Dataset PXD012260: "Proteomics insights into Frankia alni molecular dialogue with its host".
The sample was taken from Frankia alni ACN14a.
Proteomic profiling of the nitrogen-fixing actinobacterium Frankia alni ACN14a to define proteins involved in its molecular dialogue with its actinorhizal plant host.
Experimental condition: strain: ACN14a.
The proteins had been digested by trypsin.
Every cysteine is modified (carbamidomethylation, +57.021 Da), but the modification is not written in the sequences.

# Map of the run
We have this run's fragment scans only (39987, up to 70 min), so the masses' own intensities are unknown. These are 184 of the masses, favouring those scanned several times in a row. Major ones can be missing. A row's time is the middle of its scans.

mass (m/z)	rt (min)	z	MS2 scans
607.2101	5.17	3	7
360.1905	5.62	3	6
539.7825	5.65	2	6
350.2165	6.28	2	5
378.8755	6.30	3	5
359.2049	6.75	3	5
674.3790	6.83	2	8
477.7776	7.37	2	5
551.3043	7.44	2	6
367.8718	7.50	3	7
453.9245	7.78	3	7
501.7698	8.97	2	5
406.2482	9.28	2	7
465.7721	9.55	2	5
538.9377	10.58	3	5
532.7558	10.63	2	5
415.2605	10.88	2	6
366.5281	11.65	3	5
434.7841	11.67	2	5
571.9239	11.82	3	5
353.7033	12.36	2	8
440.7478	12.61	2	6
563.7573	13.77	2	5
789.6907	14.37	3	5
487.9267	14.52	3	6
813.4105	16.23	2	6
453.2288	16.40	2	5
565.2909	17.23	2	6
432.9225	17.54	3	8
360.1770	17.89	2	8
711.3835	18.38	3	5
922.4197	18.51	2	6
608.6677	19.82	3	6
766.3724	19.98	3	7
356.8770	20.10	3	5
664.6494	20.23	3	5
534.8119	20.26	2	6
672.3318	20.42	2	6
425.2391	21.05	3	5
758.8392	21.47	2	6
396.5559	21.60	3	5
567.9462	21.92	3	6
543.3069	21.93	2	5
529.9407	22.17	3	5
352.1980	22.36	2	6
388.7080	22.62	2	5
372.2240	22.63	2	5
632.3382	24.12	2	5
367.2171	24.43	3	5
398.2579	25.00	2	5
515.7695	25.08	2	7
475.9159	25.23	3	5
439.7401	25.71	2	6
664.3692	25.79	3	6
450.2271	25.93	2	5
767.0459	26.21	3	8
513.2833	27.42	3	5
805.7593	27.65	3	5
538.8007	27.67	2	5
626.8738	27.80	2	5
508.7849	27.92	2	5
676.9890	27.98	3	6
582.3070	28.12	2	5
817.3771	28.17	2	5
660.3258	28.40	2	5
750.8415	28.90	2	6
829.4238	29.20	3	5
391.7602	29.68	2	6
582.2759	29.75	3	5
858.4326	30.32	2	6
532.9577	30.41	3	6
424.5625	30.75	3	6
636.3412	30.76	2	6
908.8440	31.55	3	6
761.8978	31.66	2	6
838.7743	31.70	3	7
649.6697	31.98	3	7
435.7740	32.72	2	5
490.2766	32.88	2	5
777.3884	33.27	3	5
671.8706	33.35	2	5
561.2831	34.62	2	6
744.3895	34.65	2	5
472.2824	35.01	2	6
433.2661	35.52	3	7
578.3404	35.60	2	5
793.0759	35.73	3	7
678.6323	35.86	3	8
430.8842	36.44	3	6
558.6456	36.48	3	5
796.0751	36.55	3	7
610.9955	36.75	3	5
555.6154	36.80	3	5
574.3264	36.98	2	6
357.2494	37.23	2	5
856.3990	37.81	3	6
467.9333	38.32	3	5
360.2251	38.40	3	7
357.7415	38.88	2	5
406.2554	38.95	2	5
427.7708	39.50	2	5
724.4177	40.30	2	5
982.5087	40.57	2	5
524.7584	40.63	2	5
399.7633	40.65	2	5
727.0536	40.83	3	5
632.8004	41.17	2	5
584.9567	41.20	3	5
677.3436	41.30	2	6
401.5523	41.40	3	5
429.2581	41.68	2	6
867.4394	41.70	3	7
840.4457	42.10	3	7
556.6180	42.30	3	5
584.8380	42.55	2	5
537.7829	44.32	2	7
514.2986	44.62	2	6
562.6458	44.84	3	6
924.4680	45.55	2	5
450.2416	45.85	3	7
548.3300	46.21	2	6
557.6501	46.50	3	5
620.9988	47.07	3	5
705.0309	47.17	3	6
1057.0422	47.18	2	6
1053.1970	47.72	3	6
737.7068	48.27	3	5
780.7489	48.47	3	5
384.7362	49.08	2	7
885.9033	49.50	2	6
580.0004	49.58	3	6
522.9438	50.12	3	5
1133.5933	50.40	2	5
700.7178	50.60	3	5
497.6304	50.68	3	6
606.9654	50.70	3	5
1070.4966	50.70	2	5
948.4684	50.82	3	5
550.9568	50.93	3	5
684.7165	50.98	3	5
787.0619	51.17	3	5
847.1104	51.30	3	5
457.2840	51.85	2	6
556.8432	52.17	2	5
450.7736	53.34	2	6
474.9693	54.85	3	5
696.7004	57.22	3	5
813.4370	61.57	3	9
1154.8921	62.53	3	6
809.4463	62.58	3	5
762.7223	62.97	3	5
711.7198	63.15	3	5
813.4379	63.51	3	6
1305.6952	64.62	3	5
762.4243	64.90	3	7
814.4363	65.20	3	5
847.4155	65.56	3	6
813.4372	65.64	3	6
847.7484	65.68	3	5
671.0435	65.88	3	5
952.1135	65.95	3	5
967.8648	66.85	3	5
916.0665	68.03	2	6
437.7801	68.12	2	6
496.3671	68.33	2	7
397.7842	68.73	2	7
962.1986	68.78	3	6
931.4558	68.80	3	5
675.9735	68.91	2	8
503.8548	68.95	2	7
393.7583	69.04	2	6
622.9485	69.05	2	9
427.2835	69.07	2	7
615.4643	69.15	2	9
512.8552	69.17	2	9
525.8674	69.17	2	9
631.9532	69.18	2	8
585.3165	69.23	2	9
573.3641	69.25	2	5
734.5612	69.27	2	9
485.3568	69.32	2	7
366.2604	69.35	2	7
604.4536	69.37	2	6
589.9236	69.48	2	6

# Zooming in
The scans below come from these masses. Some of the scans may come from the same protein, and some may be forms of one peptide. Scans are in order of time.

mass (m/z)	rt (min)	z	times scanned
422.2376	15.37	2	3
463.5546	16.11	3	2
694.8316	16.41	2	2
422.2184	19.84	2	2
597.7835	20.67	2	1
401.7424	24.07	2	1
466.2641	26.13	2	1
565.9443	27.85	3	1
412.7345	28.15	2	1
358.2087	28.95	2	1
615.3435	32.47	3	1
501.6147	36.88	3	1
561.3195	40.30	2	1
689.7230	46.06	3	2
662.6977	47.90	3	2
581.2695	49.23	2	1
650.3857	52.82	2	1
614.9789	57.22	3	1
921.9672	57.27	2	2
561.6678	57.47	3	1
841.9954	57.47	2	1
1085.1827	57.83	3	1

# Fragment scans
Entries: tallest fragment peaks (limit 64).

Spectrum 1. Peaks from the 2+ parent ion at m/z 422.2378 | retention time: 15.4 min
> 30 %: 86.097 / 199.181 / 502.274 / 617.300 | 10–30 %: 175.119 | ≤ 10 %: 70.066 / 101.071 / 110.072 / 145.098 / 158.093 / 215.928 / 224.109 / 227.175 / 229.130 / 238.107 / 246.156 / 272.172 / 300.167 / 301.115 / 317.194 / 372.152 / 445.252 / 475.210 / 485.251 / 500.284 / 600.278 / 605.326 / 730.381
Labelled peaks: 86.097 (Imm-L/I), 101.071 (Imm-Q), 158.093 (y(1)-NH3), 175.119 (y(1)), 199.181 (a(2)), 227.175 (b(2)), 229.130 (y(2)-NH3), 246.156 (y(2)), 300.167 (y(3)-NH3), 301.115 (internal DGQ), 317.194 (y(3)), 372.152 (internal DGQA), 445.252 (y(4)), 485.251 (y(5)-NH3), 502.274 (y(5)), 600.278 (y(6)-NH3), 617.300 (y(6)), 730.381 (y(7))
Best match: LIDGQAAR, probability 0.99
Protein: 6-phosphogluconolactonase (devB, Q0RH15)

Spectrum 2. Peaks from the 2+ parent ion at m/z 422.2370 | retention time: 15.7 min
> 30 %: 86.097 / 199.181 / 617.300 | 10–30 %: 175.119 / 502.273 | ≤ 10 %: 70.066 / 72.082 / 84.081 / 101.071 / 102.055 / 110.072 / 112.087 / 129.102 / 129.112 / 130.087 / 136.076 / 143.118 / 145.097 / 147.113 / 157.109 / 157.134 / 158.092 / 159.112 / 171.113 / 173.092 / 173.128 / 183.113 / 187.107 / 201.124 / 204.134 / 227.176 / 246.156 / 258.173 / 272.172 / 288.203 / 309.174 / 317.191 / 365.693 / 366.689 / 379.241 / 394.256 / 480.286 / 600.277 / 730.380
Same precursor as scan 1 and at about the same time. Recurring here: that scan's b(2), y(1), y(2), y(3), y(5), y(6) and y(7).
Labelled peaks: 86.097 (Imm-L/I), 101.071 (Imm-Q), 112.087 (Imm-R-NH3), 129.112 (Imm-R), 157.109 (y(1)-H2O), 158.092 (y(1)-NH3), 175.119 (y(1)), 199.181 (a(2)), 227.176 (b(2)), 246.156 (y(2)), 317.191 (y(3)), 365.693 (y(7)++), 502.273 (y(5)), 600.277 (y(6)-NH3), 617.300 (y(6)), 730.380 (y(7))
Best match: LIDGQAAR, probability 0.99
Protein: 6-phosphogluconolactonase (devB, Q0RH15)

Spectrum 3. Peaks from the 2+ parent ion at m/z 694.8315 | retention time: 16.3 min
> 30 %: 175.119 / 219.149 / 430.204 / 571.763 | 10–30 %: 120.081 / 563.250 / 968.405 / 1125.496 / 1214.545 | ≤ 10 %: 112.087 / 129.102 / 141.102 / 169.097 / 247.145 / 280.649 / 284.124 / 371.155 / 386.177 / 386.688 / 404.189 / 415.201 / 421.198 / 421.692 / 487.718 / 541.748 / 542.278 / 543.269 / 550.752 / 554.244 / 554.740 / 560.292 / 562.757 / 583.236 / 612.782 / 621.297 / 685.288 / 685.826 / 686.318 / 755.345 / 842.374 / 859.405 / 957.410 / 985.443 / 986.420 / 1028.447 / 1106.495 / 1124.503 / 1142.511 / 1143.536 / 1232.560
Labelled peaks: 112.087 (Imm-R-NH3), 120.081 (Imm-F), 141.102 (internal PA-CO), 169.097 (internal PA), 175.119 (y(1)), 219.149 (a(2)), 247.145 (b(2)), 284.124 (internal PAD), 371.155 (internal PADS), 386.177 (y(3)-H2O), 386.688 (y(6)++), 404.189 (y(3)), 421.198 (y(7)-H2O++), 421.692 (y(7)-NH3++), 430.204 (y(7)++), 487.718 (y(8)++), 541.748 (b(10)-NH3++), 542.278 (y(4)-H2O), 560.292 (y(4)), 562.757 (y(10)-H2O++), 563.250 (y(10)-NH3++), 571.763 (y(10)++), 583.236 (internal PADSPD), 612.782 (y(11)-NH3++), 621.297 (y(11)++), 685.826 (parent-H2O++), 686.318 (parent-NH3++), 755.345 (y(6)-NH3), 842.374 (y(7)-NH3), 859.405 (y(7)), 957.410 (y(8)-NH3), 1028.447 (y(9)-NH3), 1124.503 (y(10)-H2O), 1125.496 (y(10)-NH3), 1142.511 (y(10)), 1214.545 (b(11))
Best match: FVPADSPDRNDR, probability 0.99
Protein: 6-phosphogluconolactonase (devB, Q0RH15)

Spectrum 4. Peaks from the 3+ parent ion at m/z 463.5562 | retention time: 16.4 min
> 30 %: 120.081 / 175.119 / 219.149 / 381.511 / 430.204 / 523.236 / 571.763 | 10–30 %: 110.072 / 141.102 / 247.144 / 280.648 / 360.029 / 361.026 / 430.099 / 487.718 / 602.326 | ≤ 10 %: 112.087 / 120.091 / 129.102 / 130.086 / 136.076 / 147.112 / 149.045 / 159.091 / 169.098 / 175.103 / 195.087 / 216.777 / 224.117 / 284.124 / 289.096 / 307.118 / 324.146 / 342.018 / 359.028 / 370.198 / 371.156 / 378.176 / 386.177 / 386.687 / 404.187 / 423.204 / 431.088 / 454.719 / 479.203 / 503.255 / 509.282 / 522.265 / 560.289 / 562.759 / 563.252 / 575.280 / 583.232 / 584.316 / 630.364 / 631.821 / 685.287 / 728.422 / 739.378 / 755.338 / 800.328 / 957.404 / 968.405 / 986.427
The same neutral mass as scan 3, in a different charge state and at about the same time. Shared peaks include that scan's b(2), y(1), y(3), y(4), y(6)++, y(7)++, y(8)++ and y(10)++.
Labelled peaks: 112.087 (Imm-R-NH3), 120.081 (Imm-F), 141.102 (internal PA-CO), 169.098 (internal PA), 175.119 (y(1)), 219.149 (a(2)), 247.144 (b(2)), 280.648 (y(4)++), 284.124 (internal PAD), 371.156 (internal PADS), 378.176 (y(6)-NH3++), 381.511 (y(10)+++), 386.177 (y(3)-H2O), 386.687 (y(6)++), 404.187 (y(3)), 430.204 (y(7)++), 479.203 (y(8)-NH3++), 487.718 (y(8)++), 523.236 (y(9)++), 560.289 (y(4)), 562.759 (y(10)-H2O++), 563.252 (y(10)-NH3++), 571.763 (y(10)++), 583.232 (internal PADSPD), 755.338 (y(6)-NH3), 957.404 (y(8)-NH3)
Best match: FVPADSPDRNDR, probability 0.99
Protein: 6-phosphogluconolactonase (devB, Q0RH15)

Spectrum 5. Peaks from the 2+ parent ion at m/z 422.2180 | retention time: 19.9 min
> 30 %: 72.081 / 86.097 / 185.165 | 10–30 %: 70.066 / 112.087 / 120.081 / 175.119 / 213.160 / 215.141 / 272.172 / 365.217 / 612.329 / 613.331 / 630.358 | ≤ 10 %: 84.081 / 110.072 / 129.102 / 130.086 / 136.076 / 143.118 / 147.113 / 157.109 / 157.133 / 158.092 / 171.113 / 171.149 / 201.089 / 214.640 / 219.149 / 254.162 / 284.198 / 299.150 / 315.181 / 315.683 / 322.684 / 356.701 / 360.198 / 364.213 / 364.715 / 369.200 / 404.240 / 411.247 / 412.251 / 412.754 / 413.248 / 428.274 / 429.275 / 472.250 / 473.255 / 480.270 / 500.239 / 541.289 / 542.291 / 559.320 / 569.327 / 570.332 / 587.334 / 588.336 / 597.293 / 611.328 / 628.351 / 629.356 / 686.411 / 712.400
Labelled peaks: 70.066 (Imm-P), 72.081 (Imm-V), 110.072 (Imm-H), 112.087 (Imm-R-NH3), 120.081 (Imm-F), 157.109 (y(1)-H2O), 158.092 (y(1)-NH3), 175.119 (y(1)), 219.149 (a(2)), 299.150 (y(5)++), 369.200 (y(3)), 500.239 (y(4)), 597.293 (y(5))
Best match: VFPMGHR, probability 0.65
Protein: 6-phosphogluconolactonase (devB, Q0RH15), if the peptide is right

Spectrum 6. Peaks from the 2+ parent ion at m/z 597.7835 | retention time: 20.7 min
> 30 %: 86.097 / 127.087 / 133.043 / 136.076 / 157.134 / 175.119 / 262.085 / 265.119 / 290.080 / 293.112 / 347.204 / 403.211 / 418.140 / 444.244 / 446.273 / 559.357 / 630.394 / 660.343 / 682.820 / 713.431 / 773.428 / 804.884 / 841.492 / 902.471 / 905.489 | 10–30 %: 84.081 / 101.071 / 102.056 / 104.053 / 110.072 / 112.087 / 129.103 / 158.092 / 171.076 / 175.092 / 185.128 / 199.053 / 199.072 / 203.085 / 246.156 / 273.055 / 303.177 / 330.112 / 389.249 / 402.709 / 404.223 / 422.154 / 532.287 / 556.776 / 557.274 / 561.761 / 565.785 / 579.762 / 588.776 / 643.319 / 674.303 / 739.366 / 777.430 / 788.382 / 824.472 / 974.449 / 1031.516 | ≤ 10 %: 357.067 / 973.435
Labelled peaks: 86.097 (Imm-L/I), 101.071 (Imm-Q), 102.056 (Imm-E), 104.053 (Imm-M), 112.087 (Imm-R-NH3), 133.043 (a(1)), 157.134 (internal AI-CO), 158.092 (y(1)-NH3), 175.119 (y(1)), 185.128 (internal AI), 246.156 (y(2)), 262.085 (a(2)), 290.080 (b(2)), 347.204 (y(3)), 418.140 (b(3)), 444.244 (y(8)-H2O++), 446.273 (y(4)), 559.357 (y(5)), 565.785 (parent-CH4SO++), 588.776 (parent-H2O++), 630.394 (y(6)), 713.431 (y(7)-CH4SO), 777.430 (y(7)), 841.492 (y(8)-CH4SO), 905.489 (y(8))
Best match: CEQM[Oxidation]AIVTAR, probability 0.99
Protein: 3-oxoacyl-[acyl-carrier-protein] synthase 1 (Beta-ketoacyl-ACP synthase 1) (KAS 1) (fabF, Q0RJL7)

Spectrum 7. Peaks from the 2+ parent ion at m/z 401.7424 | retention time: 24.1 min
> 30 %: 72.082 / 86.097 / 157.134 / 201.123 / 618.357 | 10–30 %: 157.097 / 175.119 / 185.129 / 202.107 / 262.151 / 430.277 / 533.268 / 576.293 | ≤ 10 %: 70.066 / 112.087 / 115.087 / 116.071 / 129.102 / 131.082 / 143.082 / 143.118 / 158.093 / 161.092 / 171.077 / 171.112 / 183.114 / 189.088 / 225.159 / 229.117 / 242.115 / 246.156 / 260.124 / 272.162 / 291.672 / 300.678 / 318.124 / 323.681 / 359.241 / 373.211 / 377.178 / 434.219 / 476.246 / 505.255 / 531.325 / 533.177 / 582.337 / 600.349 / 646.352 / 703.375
Labelled peaks: 86.097 (Imm-L/I), 112.087 (Imm-R-NH3), 157.134 (a(2)), 158.093 (y(1)-NH3), 161.092 (internal ST-CO), 171.077 (internal ST-H2O), 175.119 (y(1)), 183.114 (internal IS-H2O), 185.129 (b(2)), 189.088 (internal ST), 201.123 (internal IS), 242.115 (internal STA-H2O), 246.156 (y(2)), 260.124 (internal STA), 272.162 (b(3)), 300.678 (y(6)-H2O++), 359.241 (y(3)), 373.211 (b(4)), 430.277 (y(4)), 531.325 (y(5)), 600.349 (y(6)-H2O), 618.357 (y(6))
Best match: AISTALAR, probability 0.99
Protein: 3-oxoacyl-[acyl-carrier-protein] synthase 1 (Beta-ketoacyl-ACP synthase 1) (KAS 1) (fabF, Q0RJL7)

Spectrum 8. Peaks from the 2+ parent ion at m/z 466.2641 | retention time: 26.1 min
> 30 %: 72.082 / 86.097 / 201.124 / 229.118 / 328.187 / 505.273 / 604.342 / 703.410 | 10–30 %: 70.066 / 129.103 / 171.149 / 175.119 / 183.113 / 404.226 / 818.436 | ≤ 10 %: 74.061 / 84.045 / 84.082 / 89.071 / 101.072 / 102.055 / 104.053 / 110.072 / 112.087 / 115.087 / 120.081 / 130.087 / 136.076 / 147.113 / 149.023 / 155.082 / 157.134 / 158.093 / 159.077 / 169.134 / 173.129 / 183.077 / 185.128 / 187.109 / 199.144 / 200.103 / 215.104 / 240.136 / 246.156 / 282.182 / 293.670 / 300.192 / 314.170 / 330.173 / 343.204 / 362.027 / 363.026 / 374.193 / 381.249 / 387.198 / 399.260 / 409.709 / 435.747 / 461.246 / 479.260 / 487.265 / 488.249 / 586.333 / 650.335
Labelled peaks: 72.082 (Imm-V), 74.061 (Imm-T), 86.097 (Imm-L/I), 112.087 (Imm-R-NH3), 158.093 (y(1)-NH3), 159.077 (internal TG), 171.149 (internal VV-CO), 175.119 (y(1)), 187.109 (internal DV-CO), 199.144 (internal VV), 201.124 (a(2)), 215.104 (internal DV), 229.118 (b(2)), 246.156 (y(2)), 293.670 (y(6)-H2O++), 300.192 (a(3)), 314.170 (internal DVV), 328.187 (b(3)), 343.204 (y(7)-H2O++), 387.198 (y(4)-NH3), 404.226 (y(4)), 487.265 (y(5)-H2O), 488.249 (y(5)-NH3), 505.273 (y(5)), 586.333 (y(6)-H2O), 604.342 (y(6)), 703.410 (y(7)), 818.436 (y(8))
Best match: LDVVTGTAR, probability 0.99
Protein: 3-oxoacyl-[acyl-carrier-protein] synthase 1 (Beta-ketoacyl-ACP synthase 1) (KAS 1) (fabF, Q0RJL7)

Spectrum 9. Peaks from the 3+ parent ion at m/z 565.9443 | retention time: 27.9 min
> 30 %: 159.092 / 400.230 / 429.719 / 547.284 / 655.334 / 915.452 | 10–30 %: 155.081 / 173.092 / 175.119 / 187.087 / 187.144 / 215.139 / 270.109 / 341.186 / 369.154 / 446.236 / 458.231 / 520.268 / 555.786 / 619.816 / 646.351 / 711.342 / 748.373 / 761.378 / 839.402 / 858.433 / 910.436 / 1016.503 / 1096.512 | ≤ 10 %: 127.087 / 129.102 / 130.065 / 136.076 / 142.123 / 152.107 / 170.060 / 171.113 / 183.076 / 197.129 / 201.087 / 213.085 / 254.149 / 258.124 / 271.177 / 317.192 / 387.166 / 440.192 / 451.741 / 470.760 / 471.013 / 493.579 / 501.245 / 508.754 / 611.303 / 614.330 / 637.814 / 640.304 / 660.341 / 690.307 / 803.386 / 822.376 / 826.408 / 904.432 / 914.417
Labelled peaks: 159.092 (Imm-W), 173.092 (a(2)), 175.119 (y(1)), 183.076 (b(2)-H2O), 201.087 (b(2)), 213.085 (internal PD), 258.124 (internal AW), 369.154 (b(3)-H2O), 387.166 (b(3)), 400.230 (y(3)), 440.192 (b(4)-H2O), 520.268 (y(9)++), 555.786 (y(10)++), 611.303 (y(11)-NH3++), 614.330 (y(5)), 619.816 (y(11)++), 655.334 (y(12)++), 711.342 (y(6)-H2O), 748.373 (y(13)++), 826.408 (y(7))
Best match: EAWAQAGRPDVDPQR, probability 0.99
Protein: 3-oxoacyl-[acyl-carrier-protein] synthase 1 (Beta-ketoacyl-ACP synthase 1) (KAS 1) (fabF, Q0RJL7)

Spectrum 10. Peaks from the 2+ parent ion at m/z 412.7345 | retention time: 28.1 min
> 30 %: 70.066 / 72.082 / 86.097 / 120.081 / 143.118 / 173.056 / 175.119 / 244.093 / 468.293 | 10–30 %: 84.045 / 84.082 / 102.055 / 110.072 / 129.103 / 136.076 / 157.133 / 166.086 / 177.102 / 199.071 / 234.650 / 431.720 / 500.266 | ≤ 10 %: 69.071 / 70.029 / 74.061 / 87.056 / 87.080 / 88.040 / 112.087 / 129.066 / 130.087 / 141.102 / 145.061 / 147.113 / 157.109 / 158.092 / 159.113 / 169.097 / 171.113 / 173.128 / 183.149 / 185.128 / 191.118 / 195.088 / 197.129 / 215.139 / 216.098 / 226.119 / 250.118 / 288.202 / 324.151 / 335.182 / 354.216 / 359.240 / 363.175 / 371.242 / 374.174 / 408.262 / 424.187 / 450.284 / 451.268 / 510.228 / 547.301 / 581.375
Labelled peaks: 70.066 (Imm-P), 72.082 (Imm-V), 86.097 (Imm-L/I), 88.040 (a(1)), 112.087 (Imm-R-NH3), 129.066 (internal GA), 145.061 (a(2)), 157.109 (y(1)-H2O), 157.133 (internal AI-CO), 158.092 (y(1)-NH3), 173.056 (b(2)), 175.119 (y(1)), 185.128 (internal AI), 197.129 (internal PV), 216.098 (a(3)), 234.650 (y(4)++), 244.093 (b(3)), 354.216 (y(3)-NH3), 371.242 (y(3)), 450.284 (y(4)-H2O), 451.268 (y(4)-NH3), 468.293 (y(4)), 581.375 (y(5))
Best match: DGAIPPVR, probability 0.99
Protein: 3-oxoacyl-[acyl-carrier-protein] synthase 1 (Beta-ketoacyl-ACP synthase 1) (KAS 1) (fabF, Q0RJL7)

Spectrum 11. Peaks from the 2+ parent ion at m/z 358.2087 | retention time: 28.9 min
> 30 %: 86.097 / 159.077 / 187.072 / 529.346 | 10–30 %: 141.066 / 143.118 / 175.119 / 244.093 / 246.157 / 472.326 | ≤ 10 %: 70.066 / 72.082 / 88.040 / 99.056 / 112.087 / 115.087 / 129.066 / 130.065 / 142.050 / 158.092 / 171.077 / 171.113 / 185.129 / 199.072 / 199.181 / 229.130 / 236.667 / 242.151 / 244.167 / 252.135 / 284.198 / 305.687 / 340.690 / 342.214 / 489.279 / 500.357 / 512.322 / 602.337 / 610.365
Labelled peaks: 86.097 (Imm-L/I), 88.040 (a(1)), 112.087 (Imm-R-NH3), 129.066 (internal AG), 143.118 (internal GL-CO), 158.092 (y(1)-NH3), 159.077 (a(2)), 171.113 (internal GL), 175.119 (y(1)), 185.129 (internal LA), 187.072 (b(2)), 229.130 (y(2)-NH3), 236.667 (y(4)++), 242.151 (internal AGL), 244.093 (b(3)), 246.157 (y(2)), 284.198 (internal GLL), 342.214 (y(3)-NH3), 472.326 (y(4)), 512.322 (y(5)-NH3), 529.346 (y(5))
Best match: DAGLLAR, probability 0.90
Protein: 6-phosphogluconolactonase (devB, Q0RH15)

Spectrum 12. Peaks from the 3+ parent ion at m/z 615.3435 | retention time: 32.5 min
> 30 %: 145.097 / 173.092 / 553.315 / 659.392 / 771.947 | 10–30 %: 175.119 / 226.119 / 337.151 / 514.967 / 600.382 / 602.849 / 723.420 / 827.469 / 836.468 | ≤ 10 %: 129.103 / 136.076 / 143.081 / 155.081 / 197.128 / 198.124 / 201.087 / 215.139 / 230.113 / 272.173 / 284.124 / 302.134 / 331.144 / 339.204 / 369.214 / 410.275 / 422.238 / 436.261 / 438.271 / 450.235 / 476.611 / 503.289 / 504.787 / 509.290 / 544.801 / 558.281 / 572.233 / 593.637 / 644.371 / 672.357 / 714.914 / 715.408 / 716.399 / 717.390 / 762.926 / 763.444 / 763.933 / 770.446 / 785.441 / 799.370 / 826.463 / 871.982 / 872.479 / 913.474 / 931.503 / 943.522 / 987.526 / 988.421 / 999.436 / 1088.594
Labelled peaks: 145.097 (a(2)), 155.081 (b(2)-H2O), 173.092 (b(2)), 175.119 (y(1)), 197.128 (internal VP), 198.124 (internal PQ-CO), 201.087 (internal AE), 226.119 (internal PQ), 284.124 (b(3)-H2O), 302.134 (b(3)), 339.204 (internal PQL), 436.261 (y(8)++), 438.271 (internal PQLV), 504.787 (y(9)++), 514.967 (y(14)+++), 544.801 (y(10)-NH3++), 553.315 (y(10)++), 600.382 (y(6)), 602.849 (y(11)++), 659.392 (y(12)++), 714.914 (y(13)-NH3++), 715.408 (y(7)), 723.420 (y(13)++), 771.947 (y(14)++), 827.469 (y(15)-H2O++), 871.982 (y(16)++), 872.479 (y(16)++ 13C), 1088.594 (y(10)-NH3)
Best match: TAEPQLVPHRDAGLLAR, probability 0.99
Protein: 6-phosphogluconolactonase (devB, Q0RH15)

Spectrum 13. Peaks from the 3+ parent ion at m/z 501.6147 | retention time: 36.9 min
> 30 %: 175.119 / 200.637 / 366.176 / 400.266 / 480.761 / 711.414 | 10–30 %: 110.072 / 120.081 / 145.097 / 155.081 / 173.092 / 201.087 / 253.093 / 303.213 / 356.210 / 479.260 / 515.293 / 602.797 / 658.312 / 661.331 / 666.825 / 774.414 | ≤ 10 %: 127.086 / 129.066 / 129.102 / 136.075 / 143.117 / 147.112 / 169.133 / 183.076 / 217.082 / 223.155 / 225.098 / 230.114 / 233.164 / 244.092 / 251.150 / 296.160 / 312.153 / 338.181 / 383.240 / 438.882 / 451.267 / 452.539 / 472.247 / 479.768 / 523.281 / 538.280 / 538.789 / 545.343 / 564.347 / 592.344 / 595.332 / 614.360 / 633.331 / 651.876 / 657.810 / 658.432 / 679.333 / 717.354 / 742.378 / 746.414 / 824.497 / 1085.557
Labelled peaks: 110.072 (Imm-H), 173.092 (a(2)), 175.119 (y(1)), 183.076 (b(2)-H2O), 200.637 (y(3)++), 201.087 (b(2)), 223.155 (internal HI-CO), 225.098 (internal DH-CO), 251.150 (internal HI), 253.093 (internal DH), 296.160 (b(3)-H2O), 303.213 (y(2)), 312.153 (internal PVD), 356.210 (y(6)++), 366.176 (internal LDH), 383.240 (y(3)-NH3), 400.266 (y(3)), 479.260 (internal LLDH), 515.293 (y(4)), 595.332 (y(10)++), 614.360 (y(5)), 651.876 (y(11)++), 661.331 (b(6)-H2O), 679.333 (b(6)), 711.414 (y(6)), 774.414 (b(7)-H2O), 824.497 (y(7)), 1085.557 (b(10)-H2O)
Best match: EALLDHIPVDPKR, probability 0.99
Protein: 6-phosphogluconolactonase (devB, Q0RH15)

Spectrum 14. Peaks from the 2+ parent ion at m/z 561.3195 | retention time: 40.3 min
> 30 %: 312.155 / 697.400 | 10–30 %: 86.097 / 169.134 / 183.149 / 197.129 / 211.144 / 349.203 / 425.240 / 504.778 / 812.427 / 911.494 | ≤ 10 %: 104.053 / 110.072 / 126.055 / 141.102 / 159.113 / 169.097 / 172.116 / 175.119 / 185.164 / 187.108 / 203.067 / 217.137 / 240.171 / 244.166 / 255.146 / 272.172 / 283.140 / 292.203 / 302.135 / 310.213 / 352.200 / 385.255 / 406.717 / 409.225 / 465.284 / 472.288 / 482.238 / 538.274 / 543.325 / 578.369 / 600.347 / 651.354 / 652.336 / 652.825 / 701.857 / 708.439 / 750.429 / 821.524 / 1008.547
Labelled peaks: 86.097 (Imm-L/I), 169.134 (internal PV-CO), 175.119 (y(1)), 183.149 (a(2)), 197.129 (internal PV), 211.144 (b(2)), 255.146 (y(2)-NH3), 272.172 (y(2)), 292.203 (b(3)-H2O), 310.213 (b(3)), 312.155 (internal PVD), 349.203 (y(7)++), 385.255 (y(3)), 406.717 (y(8)++), 425.240 (b(4)), 472.288 (y(4)), 504.778 (y(10)++), 543.325 (y(5)), 600.347 (y(6)), 697.400 (y(7)), 812.427 (y(8)), 911.494 (y(9)), 1008.547 (y(10))
Best match: LPVDPGASLPR, probability 0.99
Protein: 3-oxoacyl-[acyl-carrier-protein] synthase 1 (Beta-ketoacyl-ACP synthase 1) (KAS 1) (fabF, Q0RJL7)

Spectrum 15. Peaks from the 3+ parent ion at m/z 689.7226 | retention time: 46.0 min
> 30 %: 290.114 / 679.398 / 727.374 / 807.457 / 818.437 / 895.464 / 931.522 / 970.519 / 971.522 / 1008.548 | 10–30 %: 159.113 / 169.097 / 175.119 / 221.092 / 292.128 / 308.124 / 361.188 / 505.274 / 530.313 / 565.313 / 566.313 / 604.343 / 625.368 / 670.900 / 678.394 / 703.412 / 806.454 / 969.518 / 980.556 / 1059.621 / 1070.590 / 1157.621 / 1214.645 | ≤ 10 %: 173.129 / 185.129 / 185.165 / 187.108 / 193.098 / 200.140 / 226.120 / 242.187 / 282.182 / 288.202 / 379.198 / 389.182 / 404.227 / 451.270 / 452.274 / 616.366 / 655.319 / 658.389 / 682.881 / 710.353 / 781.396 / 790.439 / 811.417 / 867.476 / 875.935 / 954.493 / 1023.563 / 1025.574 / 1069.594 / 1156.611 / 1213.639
Relative to scan 8, this peptide measures about 1135.63 Da heavier. The peaks in common include that scan's y(1), y(4), y(5), y(6), y(7) and y(8).
Labelled peaks: 169.097 (internal PA), 175.119 (y(1)), 185.129 (internal AI), 200.140 (a(2)), 242.187 (internal IK), 282.182 (internal PAI), 404.227 (y(4)), 505.274 (y(5)), 530.313 (y(10)++), 604.343 (y(6)), 616.366 (b(11)-H2O++), 625.368 (b(11)++), 670.900 (y(13)++), 682.881 (b(12)++), 703.412 (y(7)), 710.353 (b(6)-NH3), 727.374 (b(6)), 818.437 (y(8)), 867.476 (a(8)), 895.464 (b(8)), 931.522 (y(9)), 980.556 (a(9)), 1008.548 (b(9)), 1059.621 (y(10))
Best match: NLDRLDPAIKLDVVTGTAR, probability 0.99
Protein: 3-oxoacyl-[acyl-carrier-protein] synthase 1 (Beta-ketoacyl-ACP synthase 1) (KAS 1) (fabF, Q0RJL7)
Another precursor seems to contribute: YGSVYQINYLR (2+, m/z 688.35): 221.092 (b(2)), 288.202 (y(2)), 308.124 (b(3)), 451.270 (y(3)), 565.313 (y(4)), 678.394 (y(5)), 806.454 (y(6)), 969.518 (y(7))

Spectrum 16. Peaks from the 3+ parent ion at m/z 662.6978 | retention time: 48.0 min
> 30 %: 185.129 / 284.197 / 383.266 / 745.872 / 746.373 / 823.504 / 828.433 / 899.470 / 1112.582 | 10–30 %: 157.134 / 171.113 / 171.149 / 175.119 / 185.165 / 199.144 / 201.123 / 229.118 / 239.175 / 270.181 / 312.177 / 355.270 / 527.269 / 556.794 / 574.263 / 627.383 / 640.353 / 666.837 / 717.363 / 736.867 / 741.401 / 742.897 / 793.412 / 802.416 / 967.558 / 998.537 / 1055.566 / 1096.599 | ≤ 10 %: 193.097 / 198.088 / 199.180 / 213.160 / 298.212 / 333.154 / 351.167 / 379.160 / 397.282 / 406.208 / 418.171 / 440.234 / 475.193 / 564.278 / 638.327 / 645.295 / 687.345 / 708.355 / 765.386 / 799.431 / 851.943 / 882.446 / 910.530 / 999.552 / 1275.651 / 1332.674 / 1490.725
Labelled peaks: 157.134 (a(2)), 171.113 (internal AV), 171.149 (internal VV-CO), 175.119 (y(1)), 185.129 (b(2)), 185.165 (internal VI-CO), 199.144 (internal VV), 201.123 (internal LS), 213.160 (internal VI), 270.181 (internal AVV), 284.197 (b(3)), 312.177 (y(2)), 355.270 (a(4)), 379.160 (internal GTGY), 383.266 (b(4)), 406.208 (y(7)-NH3++), 440.234 (y(3)), 527.269 (y(4)), 556.794 (y(11)++), 638.327 (y(12)++), 640.353 (y(5)), 666.837 (y(13)++), 708.355 (y(14)-H2O++), 717.363 (y(14)++), 736.867 (y(15)-H2O++), 741.401 (y(6)), 745.872 (y(15)++), 746.373 (y(15)++ 13C), 793.412 (y(16)-H2O++), 802.416 (y(16)++), 828.433 (y(7)), 851.943 (y(17)++), 882.446 (y(8)-NH3), 899.470 (y(8)), 998.537 (y(9)), 1055.566 (y(10)), 1112.582 (y(11)), 1275.651 (y(12)), 1332.674 (y(13)), 1490.725 (y(15))
Best match: LAVVIGTGYGGVASTLSQHR, probability 0.99
Protein: 3-oxoacyl-[acyl-carrier-protein] synthase 1 (Beta-ketoacyl-ACP synthase 1) (KAS 1) (fabF, Q0RJL7)
Another precursor seems to contribute: VEEGSPVPELLR (2+, m/z 662.86): 229.118 (b(2)), 627.383 (y(5)), 823.504 (y(7)), 967.558 (y(9)), 1096.599 (y(10))

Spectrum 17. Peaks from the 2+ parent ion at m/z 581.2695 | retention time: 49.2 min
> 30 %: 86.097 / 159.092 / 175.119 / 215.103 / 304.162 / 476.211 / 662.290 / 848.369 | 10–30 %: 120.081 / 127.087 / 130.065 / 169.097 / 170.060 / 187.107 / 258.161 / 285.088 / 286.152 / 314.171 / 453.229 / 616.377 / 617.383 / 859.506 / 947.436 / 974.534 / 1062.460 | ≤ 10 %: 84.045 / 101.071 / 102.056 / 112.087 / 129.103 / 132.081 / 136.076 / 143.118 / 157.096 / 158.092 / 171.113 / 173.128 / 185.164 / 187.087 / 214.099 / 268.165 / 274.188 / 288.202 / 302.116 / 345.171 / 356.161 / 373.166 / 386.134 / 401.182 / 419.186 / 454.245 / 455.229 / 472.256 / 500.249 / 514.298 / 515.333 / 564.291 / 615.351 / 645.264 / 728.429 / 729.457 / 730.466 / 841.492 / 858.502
Labelled peaks: 84.045 (Imm-E-H2O), 102.056 (Imm-E), 112.087 (Imm-R-NH3), 158.092 (y(1)-NH3), 159.092 (Imm-W), 175.119 (y(1)), 187.107 (a(2)), 215.103 (b(2)), 286.152 (y(2)-H2O), 304.162 (y(2)), 314.171 (b(3)), 345.171 (internal WW-CO), 373.166 (internal WW), 401.182 (y(3)-H2O), 419.186 (y(3)), 472.256 (a(4)), 476.211 (y(4)), 500.249 (b(4)), 645.264 (y(5)-NH3), 662.290 (y(5)), 848.369 (y(6)), 947.436 (y(7)), 1062.460 (y(8))
Best match: VDVWWGDER, probability 0.99
Protein: 6-phosphogluconolactonase (devB, Q0RH15)
Another precursor seems to contribute: WDELTLQVR (2+, m/z 580.31): 274.188 (y(2)), 302.116 (b(2)), 515.333 (y(4)), 616.377 (y(5)), 729.457 (y(6)), 858.502 (y(7))

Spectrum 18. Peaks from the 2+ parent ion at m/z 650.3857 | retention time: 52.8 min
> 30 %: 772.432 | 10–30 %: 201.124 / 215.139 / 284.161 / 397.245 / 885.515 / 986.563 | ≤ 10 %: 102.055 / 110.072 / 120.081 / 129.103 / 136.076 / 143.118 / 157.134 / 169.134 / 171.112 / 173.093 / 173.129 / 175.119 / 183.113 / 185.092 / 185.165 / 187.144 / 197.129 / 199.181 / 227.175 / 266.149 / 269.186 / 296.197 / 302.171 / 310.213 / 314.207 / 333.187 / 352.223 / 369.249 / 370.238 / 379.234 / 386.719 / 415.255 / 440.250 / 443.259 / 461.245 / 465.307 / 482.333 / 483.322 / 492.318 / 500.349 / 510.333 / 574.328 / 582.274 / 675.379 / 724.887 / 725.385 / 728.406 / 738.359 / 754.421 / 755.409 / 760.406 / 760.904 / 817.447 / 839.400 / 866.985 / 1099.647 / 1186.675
Labelled peaks: 173.129 (a(2)), 175.119 (y(1)), 183.113 (b(2)-H2O), 187.144 (internal LT-CO), 197.129 (internal LT-H2O), 201.124 (b(2)), 215.139 (internal LT), 284.161 (internal SLT-H2O), 296.197 (b(3)-H2O), 302.171 (internal SLT), 314.207 (b(3)), 333.187 (y(3)), 386.719 (y(7)++), 397.245 (b(4)-H2O), 415.255 (b(4)), 440.250 (internal PTIQ), 443.259 (y(8)++), 461.245 (y(4)), 510.333 (b(5)-H2O), 574.328 (y(5)), 675.379 (y(6)), 754.421 (y(7)-H2O), 755.409 (y(7)-NH3), 772.432 (y(7)), 885.515 (y(8)), 986.563 (y(9)), 1099.647 (y(10)), 1186.675 (y(11))
Best match: ISLTLPTIQSAR, probability 0.99
Protein: 6-phosphogluconolactonase (devB, Q0RH15)

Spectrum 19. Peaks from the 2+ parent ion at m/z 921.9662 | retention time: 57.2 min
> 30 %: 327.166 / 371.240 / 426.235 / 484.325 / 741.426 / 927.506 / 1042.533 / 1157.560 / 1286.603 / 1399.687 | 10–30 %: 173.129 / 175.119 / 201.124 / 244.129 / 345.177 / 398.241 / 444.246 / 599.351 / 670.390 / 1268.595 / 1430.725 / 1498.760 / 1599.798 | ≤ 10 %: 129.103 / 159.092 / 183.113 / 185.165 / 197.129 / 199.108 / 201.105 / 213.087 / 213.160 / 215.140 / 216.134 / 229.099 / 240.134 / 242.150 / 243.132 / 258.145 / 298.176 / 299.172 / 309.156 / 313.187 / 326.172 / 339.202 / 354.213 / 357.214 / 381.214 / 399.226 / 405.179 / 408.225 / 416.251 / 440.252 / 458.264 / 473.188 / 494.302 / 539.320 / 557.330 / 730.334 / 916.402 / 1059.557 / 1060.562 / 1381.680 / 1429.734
Labelled peaks: 159.092 (Imm-W), 173.129 (internal VT-CO), 175.119 (y(1)), 183.113 (internal VT-H2O), 185.165 (internal VL-CO), 197.129 (internal PV), 201.124 (internal VT), 213.160 (internal VL), 215.140 (internal LE-CO), 216.134 (a(3)), 240.134 (internal GVT-H2O), 243.132 (internal LE), 244.129 (b(3)), 258.145 (internal GVT), 326.172 (internal DLP), 327.166 (b(4)-H2O), 345.177 (b(4)), 354.213 (y(3)-NH3), 357.214 (internal GVTV), 371.240 (y(3)), 416.251 (a(5)), 426.235 (b(5)-H2O), 444.246 (b(5)), 473.188 (internal LEDD), 484.325 (y(4)), 539.320 (b(6)-H2O), 557.330 (b(6)), 599.351 (y(5)), 670.390 (y(6)), 741.426 (y(7)), 927.506 (y(8)), 1042.533 (y(9)), 1157.560 (y(10)), 1268.595 (y(11)-H2O), 1286.603 (y(11)), 1381.680 (y(12)-H2O), 1399.687 (y(12)), 1498.760 (y(13)), 1599.798 (y(14))
Best match: SGVTVLEDDWAADLPVR, probability 0.99
Protein: 3-oxoacyl-[acyl-carrier-protein] synthase 1 (Beta-ketoacyl-ACP synthase 1) (KAS 1) (fabF, Q0RJL7)

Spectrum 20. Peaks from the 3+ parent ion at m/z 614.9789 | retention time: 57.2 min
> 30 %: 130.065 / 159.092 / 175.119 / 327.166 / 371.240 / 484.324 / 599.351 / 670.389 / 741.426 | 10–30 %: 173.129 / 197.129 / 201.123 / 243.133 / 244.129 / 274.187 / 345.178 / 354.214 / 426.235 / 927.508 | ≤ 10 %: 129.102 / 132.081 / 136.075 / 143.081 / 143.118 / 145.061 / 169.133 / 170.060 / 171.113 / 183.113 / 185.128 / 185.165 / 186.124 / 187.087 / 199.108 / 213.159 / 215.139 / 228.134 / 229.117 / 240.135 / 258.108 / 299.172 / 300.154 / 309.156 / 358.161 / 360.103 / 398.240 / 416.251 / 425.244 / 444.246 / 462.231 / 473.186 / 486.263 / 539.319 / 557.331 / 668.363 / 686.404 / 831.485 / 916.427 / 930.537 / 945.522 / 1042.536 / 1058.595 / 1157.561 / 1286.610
The same neutral mass as scan 19, in a different charge state and at about the same time. Shared peaks include that scan's y(4), y(5), y(6), y(7), y(8), y(9), y(10) and y(11).
Labelled peaks: 143.081 (internal AA), 145.061 (b(2)), 159.092 (Imm-W), 169.133 (internal PV-CO), 173.129 (internal VT-CO), 175.119 (y(1)), 183.113 (internal VT-H2O), 185.165 (internal VL-CO), 186.124 (y(3)++), 197.129 (internal PV), 201.123 (internal VT), 213.159 (internal VL), 215.139 (internal LE-CO), 229.117 (internal DL), 243.133 (internal LE), 244.129 (b(3)), 258.108 (internal AAD), 274.187 (y(2)), 300.154 (internal ADL), 327.166 (b(4)-H2O), 345.178 (b(4)), 354.214 (y(3)-NH3), 358.161 (internal LED), 360.103 (internal EDD), 371.240 (y(3)), 416.251 (a(5)), 426.235 (b(5)-H2O), 444.246 (b(5)), 473.186 (internal LEDD), 484.324 (y(4)), 539.319 (b(6)-H2O), 557.331 (b(6)), 599.351 (y(5)), 668.363 (b(7)-H2O), 670.389 (y(6)), 741.426 (y(7)), 916.427 (b(9)), 927.508 (y(8)), 1042.536 (y(9)), 1157.561 (y(10)), 1286.610 (y(11))
Best match: SGVTVLEDDWAADLPVR, probability 0.99
Protein: 3-oxoacyl-[acyl-carrier-protein] synthase 1 (Beta-ketoacyl-ACP synthase 1) (KAS 1) (fabF, Q0RJL7)

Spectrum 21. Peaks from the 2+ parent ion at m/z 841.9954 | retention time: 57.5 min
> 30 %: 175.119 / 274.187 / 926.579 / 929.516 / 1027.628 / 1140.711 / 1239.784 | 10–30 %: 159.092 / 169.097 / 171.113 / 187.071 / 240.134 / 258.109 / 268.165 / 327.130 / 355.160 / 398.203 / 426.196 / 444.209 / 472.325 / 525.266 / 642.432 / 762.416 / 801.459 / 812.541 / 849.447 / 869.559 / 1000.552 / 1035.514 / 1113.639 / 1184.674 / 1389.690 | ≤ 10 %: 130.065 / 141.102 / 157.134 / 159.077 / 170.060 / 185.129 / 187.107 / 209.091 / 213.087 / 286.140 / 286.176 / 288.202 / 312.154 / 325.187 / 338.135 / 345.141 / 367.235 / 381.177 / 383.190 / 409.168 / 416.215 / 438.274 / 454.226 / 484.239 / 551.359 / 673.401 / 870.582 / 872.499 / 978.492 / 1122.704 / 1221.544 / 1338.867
Labelled peaks: 157.134 (internal IA-CO), 159.077 (a(2)), 169.097 (internal SV-H2O), 175.119 (y(1)), 185.129 (internal IA), 187.071 (b(2)), 187.107 (internal SV), 258.109 (b(3)), 268.165 (internal SVV-H2O), 286.176 (internal SVV), 288.202 (y(2)), 327.130 (b(4)-H2O), 345.141 (b(4)), 416.215 (a(5)), 426.196 (b(5)-H2O), 444.209 (b(5)), 472.325 (y(4)), 525.266 (b(6)-H2O), 642.432 (y(6)), 812.541 (y(8)), 869.559 (y(9)), 926.579 (y(10)), 1027.628 (y(11)), 1122.704 (y(12)-H2O), 1140.711 (y(12)), 1239.784 (y(13))
Best match: GEASVVLTGGGIGIALLR, probability 0.99
Protein: 6-phosphogluconolactonase (devB, Q0RH15)
Another precursor seems to contribute: GLLTLALAGAGAAGTVAVR (2+, m/z 841.50): 171.113 (b(2)), 274.187 (y(2)), 673.401 (y(7)), 801.459 (y(9)), 872.499 (y(10)), 929.516 (y(11)), 1000.552 (y(12)), 1113.639 (y(13)), 1184.674 (y(14))

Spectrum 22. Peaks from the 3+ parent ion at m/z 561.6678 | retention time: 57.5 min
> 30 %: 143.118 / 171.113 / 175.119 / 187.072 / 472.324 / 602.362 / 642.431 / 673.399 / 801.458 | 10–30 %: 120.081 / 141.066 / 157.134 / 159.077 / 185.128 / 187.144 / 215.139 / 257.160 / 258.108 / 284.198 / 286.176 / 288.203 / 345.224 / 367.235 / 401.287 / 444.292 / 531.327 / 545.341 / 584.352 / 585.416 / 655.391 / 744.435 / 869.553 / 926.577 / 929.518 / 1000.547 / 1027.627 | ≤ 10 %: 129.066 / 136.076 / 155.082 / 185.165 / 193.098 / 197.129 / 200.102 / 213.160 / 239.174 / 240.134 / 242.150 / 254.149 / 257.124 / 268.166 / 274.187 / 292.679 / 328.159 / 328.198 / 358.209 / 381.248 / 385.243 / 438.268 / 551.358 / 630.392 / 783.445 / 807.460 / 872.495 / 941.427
Same neutral mass as scan 21, at another charge and at about the same time. Shared peaks include scan 21's b(3), y(1), y(2), y(4), y(6), y(9), y(10) and y(11).
Labelled peaks: 159.077 (a(2)), 175.119 (y(1)), 187.072 (b(2)), 242.150 (internal GIA), 258.108 (b(3)), 268.166 (internal SVV-H2O), 286.176 (internal SVV), 288.203 (y(2)), 401.287 (y(3)), 472.324 (y(4)), 642.431 (y(6)), 869.553 (y(9)), 926.577 (y(10)), 1027.627 (y(11))
Best match: GEASVVLTGGGIGIALLR, probability 0.90
Protein: 6-phosphogluconolactonase (devB, Q0RH15)
Another precursor seems to contribute: GLLTLALAGAGAAGTVAVR (3+, m/z 561.34): 171.113 (b(2)), 274.187 (y(2)), 284.198 (b(3)), 345.224 (y(3)), 385.243 (b(4)), 444.292 (y(4)), 545.341 (y(5)), 602.362 (y(6)), 673.399 (y(7)), 744.435 (y(8)), 801.458 (y(9)), 872.495 (y(10)), 929.518 (y(11)), 1000.547 (y(12))

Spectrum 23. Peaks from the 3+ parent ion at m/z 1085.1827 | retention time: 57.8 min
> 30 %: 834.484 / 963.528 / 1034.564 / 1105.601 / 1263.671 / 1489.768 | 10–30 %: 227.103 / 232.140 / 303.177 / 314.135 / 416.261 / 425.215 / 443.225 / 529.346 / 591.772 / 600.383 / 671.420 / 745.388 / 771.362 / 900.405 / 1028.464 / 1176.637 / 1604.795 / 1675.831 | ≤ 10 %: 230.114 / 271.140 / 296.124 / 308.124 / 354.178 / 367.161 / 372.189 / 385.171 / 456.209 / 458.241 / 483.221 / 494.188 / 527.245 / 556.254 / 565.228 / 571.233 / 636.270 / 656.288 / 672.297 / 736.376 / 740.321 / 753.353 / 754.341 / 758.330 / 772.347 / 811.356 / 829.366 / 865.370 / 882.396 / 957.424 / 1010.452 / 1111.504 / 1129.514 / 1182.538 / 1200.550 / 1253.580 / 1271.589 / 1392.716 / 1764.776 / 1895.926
Labelled peaks: 227.103 (internal PE), 230.114 (internal QT), 232.140 (y(2)), 271.140 (b(3)), 296.124 (internal PES-H2O), 303.177 (y(3)), 308.124 (internal SGY), 314.135 (internal PES), 354.178 (b(4)-H2O), 372.189 (b(4)), 385.171 (internal PESA), 416.261 (y(4)), 425.215 (b(5)-H2O), 443.225 (b(5)), 456.209 (internal PESAA), 483.221 (b(6)-NH3), 527.245 (internal PESAAA), 529.346 (y(5)), 600.383 (y(6)), 671.420 (y(7)), 672.297 (b(8)), 736.376 (y(15)-H2O++), 745.388 (y(15)++), 753.353 (b(9)-H2O), 754.341 (b(9)-NH3), 771.362 (b(9)), 834.484 (y(8)), 882.396 (b(10)-H2O), 900.405 (b(10)), 957.424 (b(11)), 963.528 (y(9)), 1010.452 (b(12)-H2O), 1028.464 (b(12)), 1034.564 (y(10)), 1105.601 (y(11)), 1111.504 (b(13)-H2O), 1129.514 (b(13)), 1176.637 (y(12)), 1182.538 (b(14)-H2O), 1200.550 (b(14)), 1253.580 (b(15)-H2O), 1263.671 (y(13)), 1271.589 (b(15)), 1392.716 (y(14)), 1489.768 (y(15)), 1604.795 (y(16)), 1675.831 (y(17)), 1764.776 (b(20)), 1895.926 (y(19))
Best match: AAQTAGGDVEGATAASGYADPESAAAEYAALLAGR, probability 0.99
Protein: 6-phosphogluconolactonase (devB, Q0RH15)

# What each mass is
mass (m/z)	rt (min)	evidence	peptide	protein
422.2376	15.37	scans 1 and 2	LIDGQAAR	devB
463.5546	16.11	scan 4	FVPADSPDRNDR	devB
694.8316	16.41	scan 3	FVPADSPDRNDR	devB
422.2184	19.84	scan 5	VFPMGHR (uncertain)	devB, if the peptide is right
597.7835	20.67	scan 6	CEQM[Oxidation]AIVTAR	fabF
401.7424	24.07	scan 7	AISTALAR	fabF
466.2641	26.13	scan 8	LDVVTGTAR	fabF
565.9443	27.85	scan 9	EAWAQAGRPDVDPQR	fabF
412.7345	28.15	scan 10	DGAIPPVR	fabF
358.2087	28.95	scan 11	DAGLLAR	devB
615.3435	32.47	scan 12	TAEPQLVPHRDAGLLAR	devB
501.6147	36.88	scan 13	EALLDHIPVDPKR	devB
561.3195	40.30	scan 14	LPVDPGASLPR	fabF
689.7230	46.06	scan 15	NLDRLDPAIKLDVVTGTAR	fabF
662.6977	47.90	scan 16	LAVVIGTGYGGVASTLSQHR	fabF
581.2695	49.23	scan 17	VDVWWGDER	devB
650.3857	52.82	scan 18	ISLTLPTIQSAR	devB
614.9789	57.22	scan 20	SGVTVLEDDWAADLPVR	fabF
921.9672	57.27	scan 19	SGVTVLEDDWAADLPVR	fabF
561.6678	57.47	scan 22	GEASVVLTGGGIGIALLR	devB
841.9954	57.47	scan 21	GEASVVLTGGGIGIALLR	devB
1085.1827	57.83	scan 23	AAQTAGGDVEGATAASGYADPESAAAEYAALLAGR	devB

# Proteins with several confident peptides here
- Scans 1, 2, 3, 4, 11, 12, 13, 17, 18, 21, 22 and 23: 9 peptides of 6-phosphogluconolactonase (devB, Q0RH15). These scans cover residues 2-18, 28-53, 69-89, 93-105, 113-147 and 200-211 of its 266 residues. Scan 5 may belong here too.
- Scans 6, 7, 8, 9, 10, 14, 15, 16, 19 and 20: 9 peptides of 3-oxoacyl-[acyl-carrier-protein] synthase 1 (Beta-ketoacyl-ACP synthase 1) (KAS 1) (fabF, Q0RJL7). These scans cover residues 20-36, 41-51, 60-104, 265-272 and 339-365 of its 391 residues.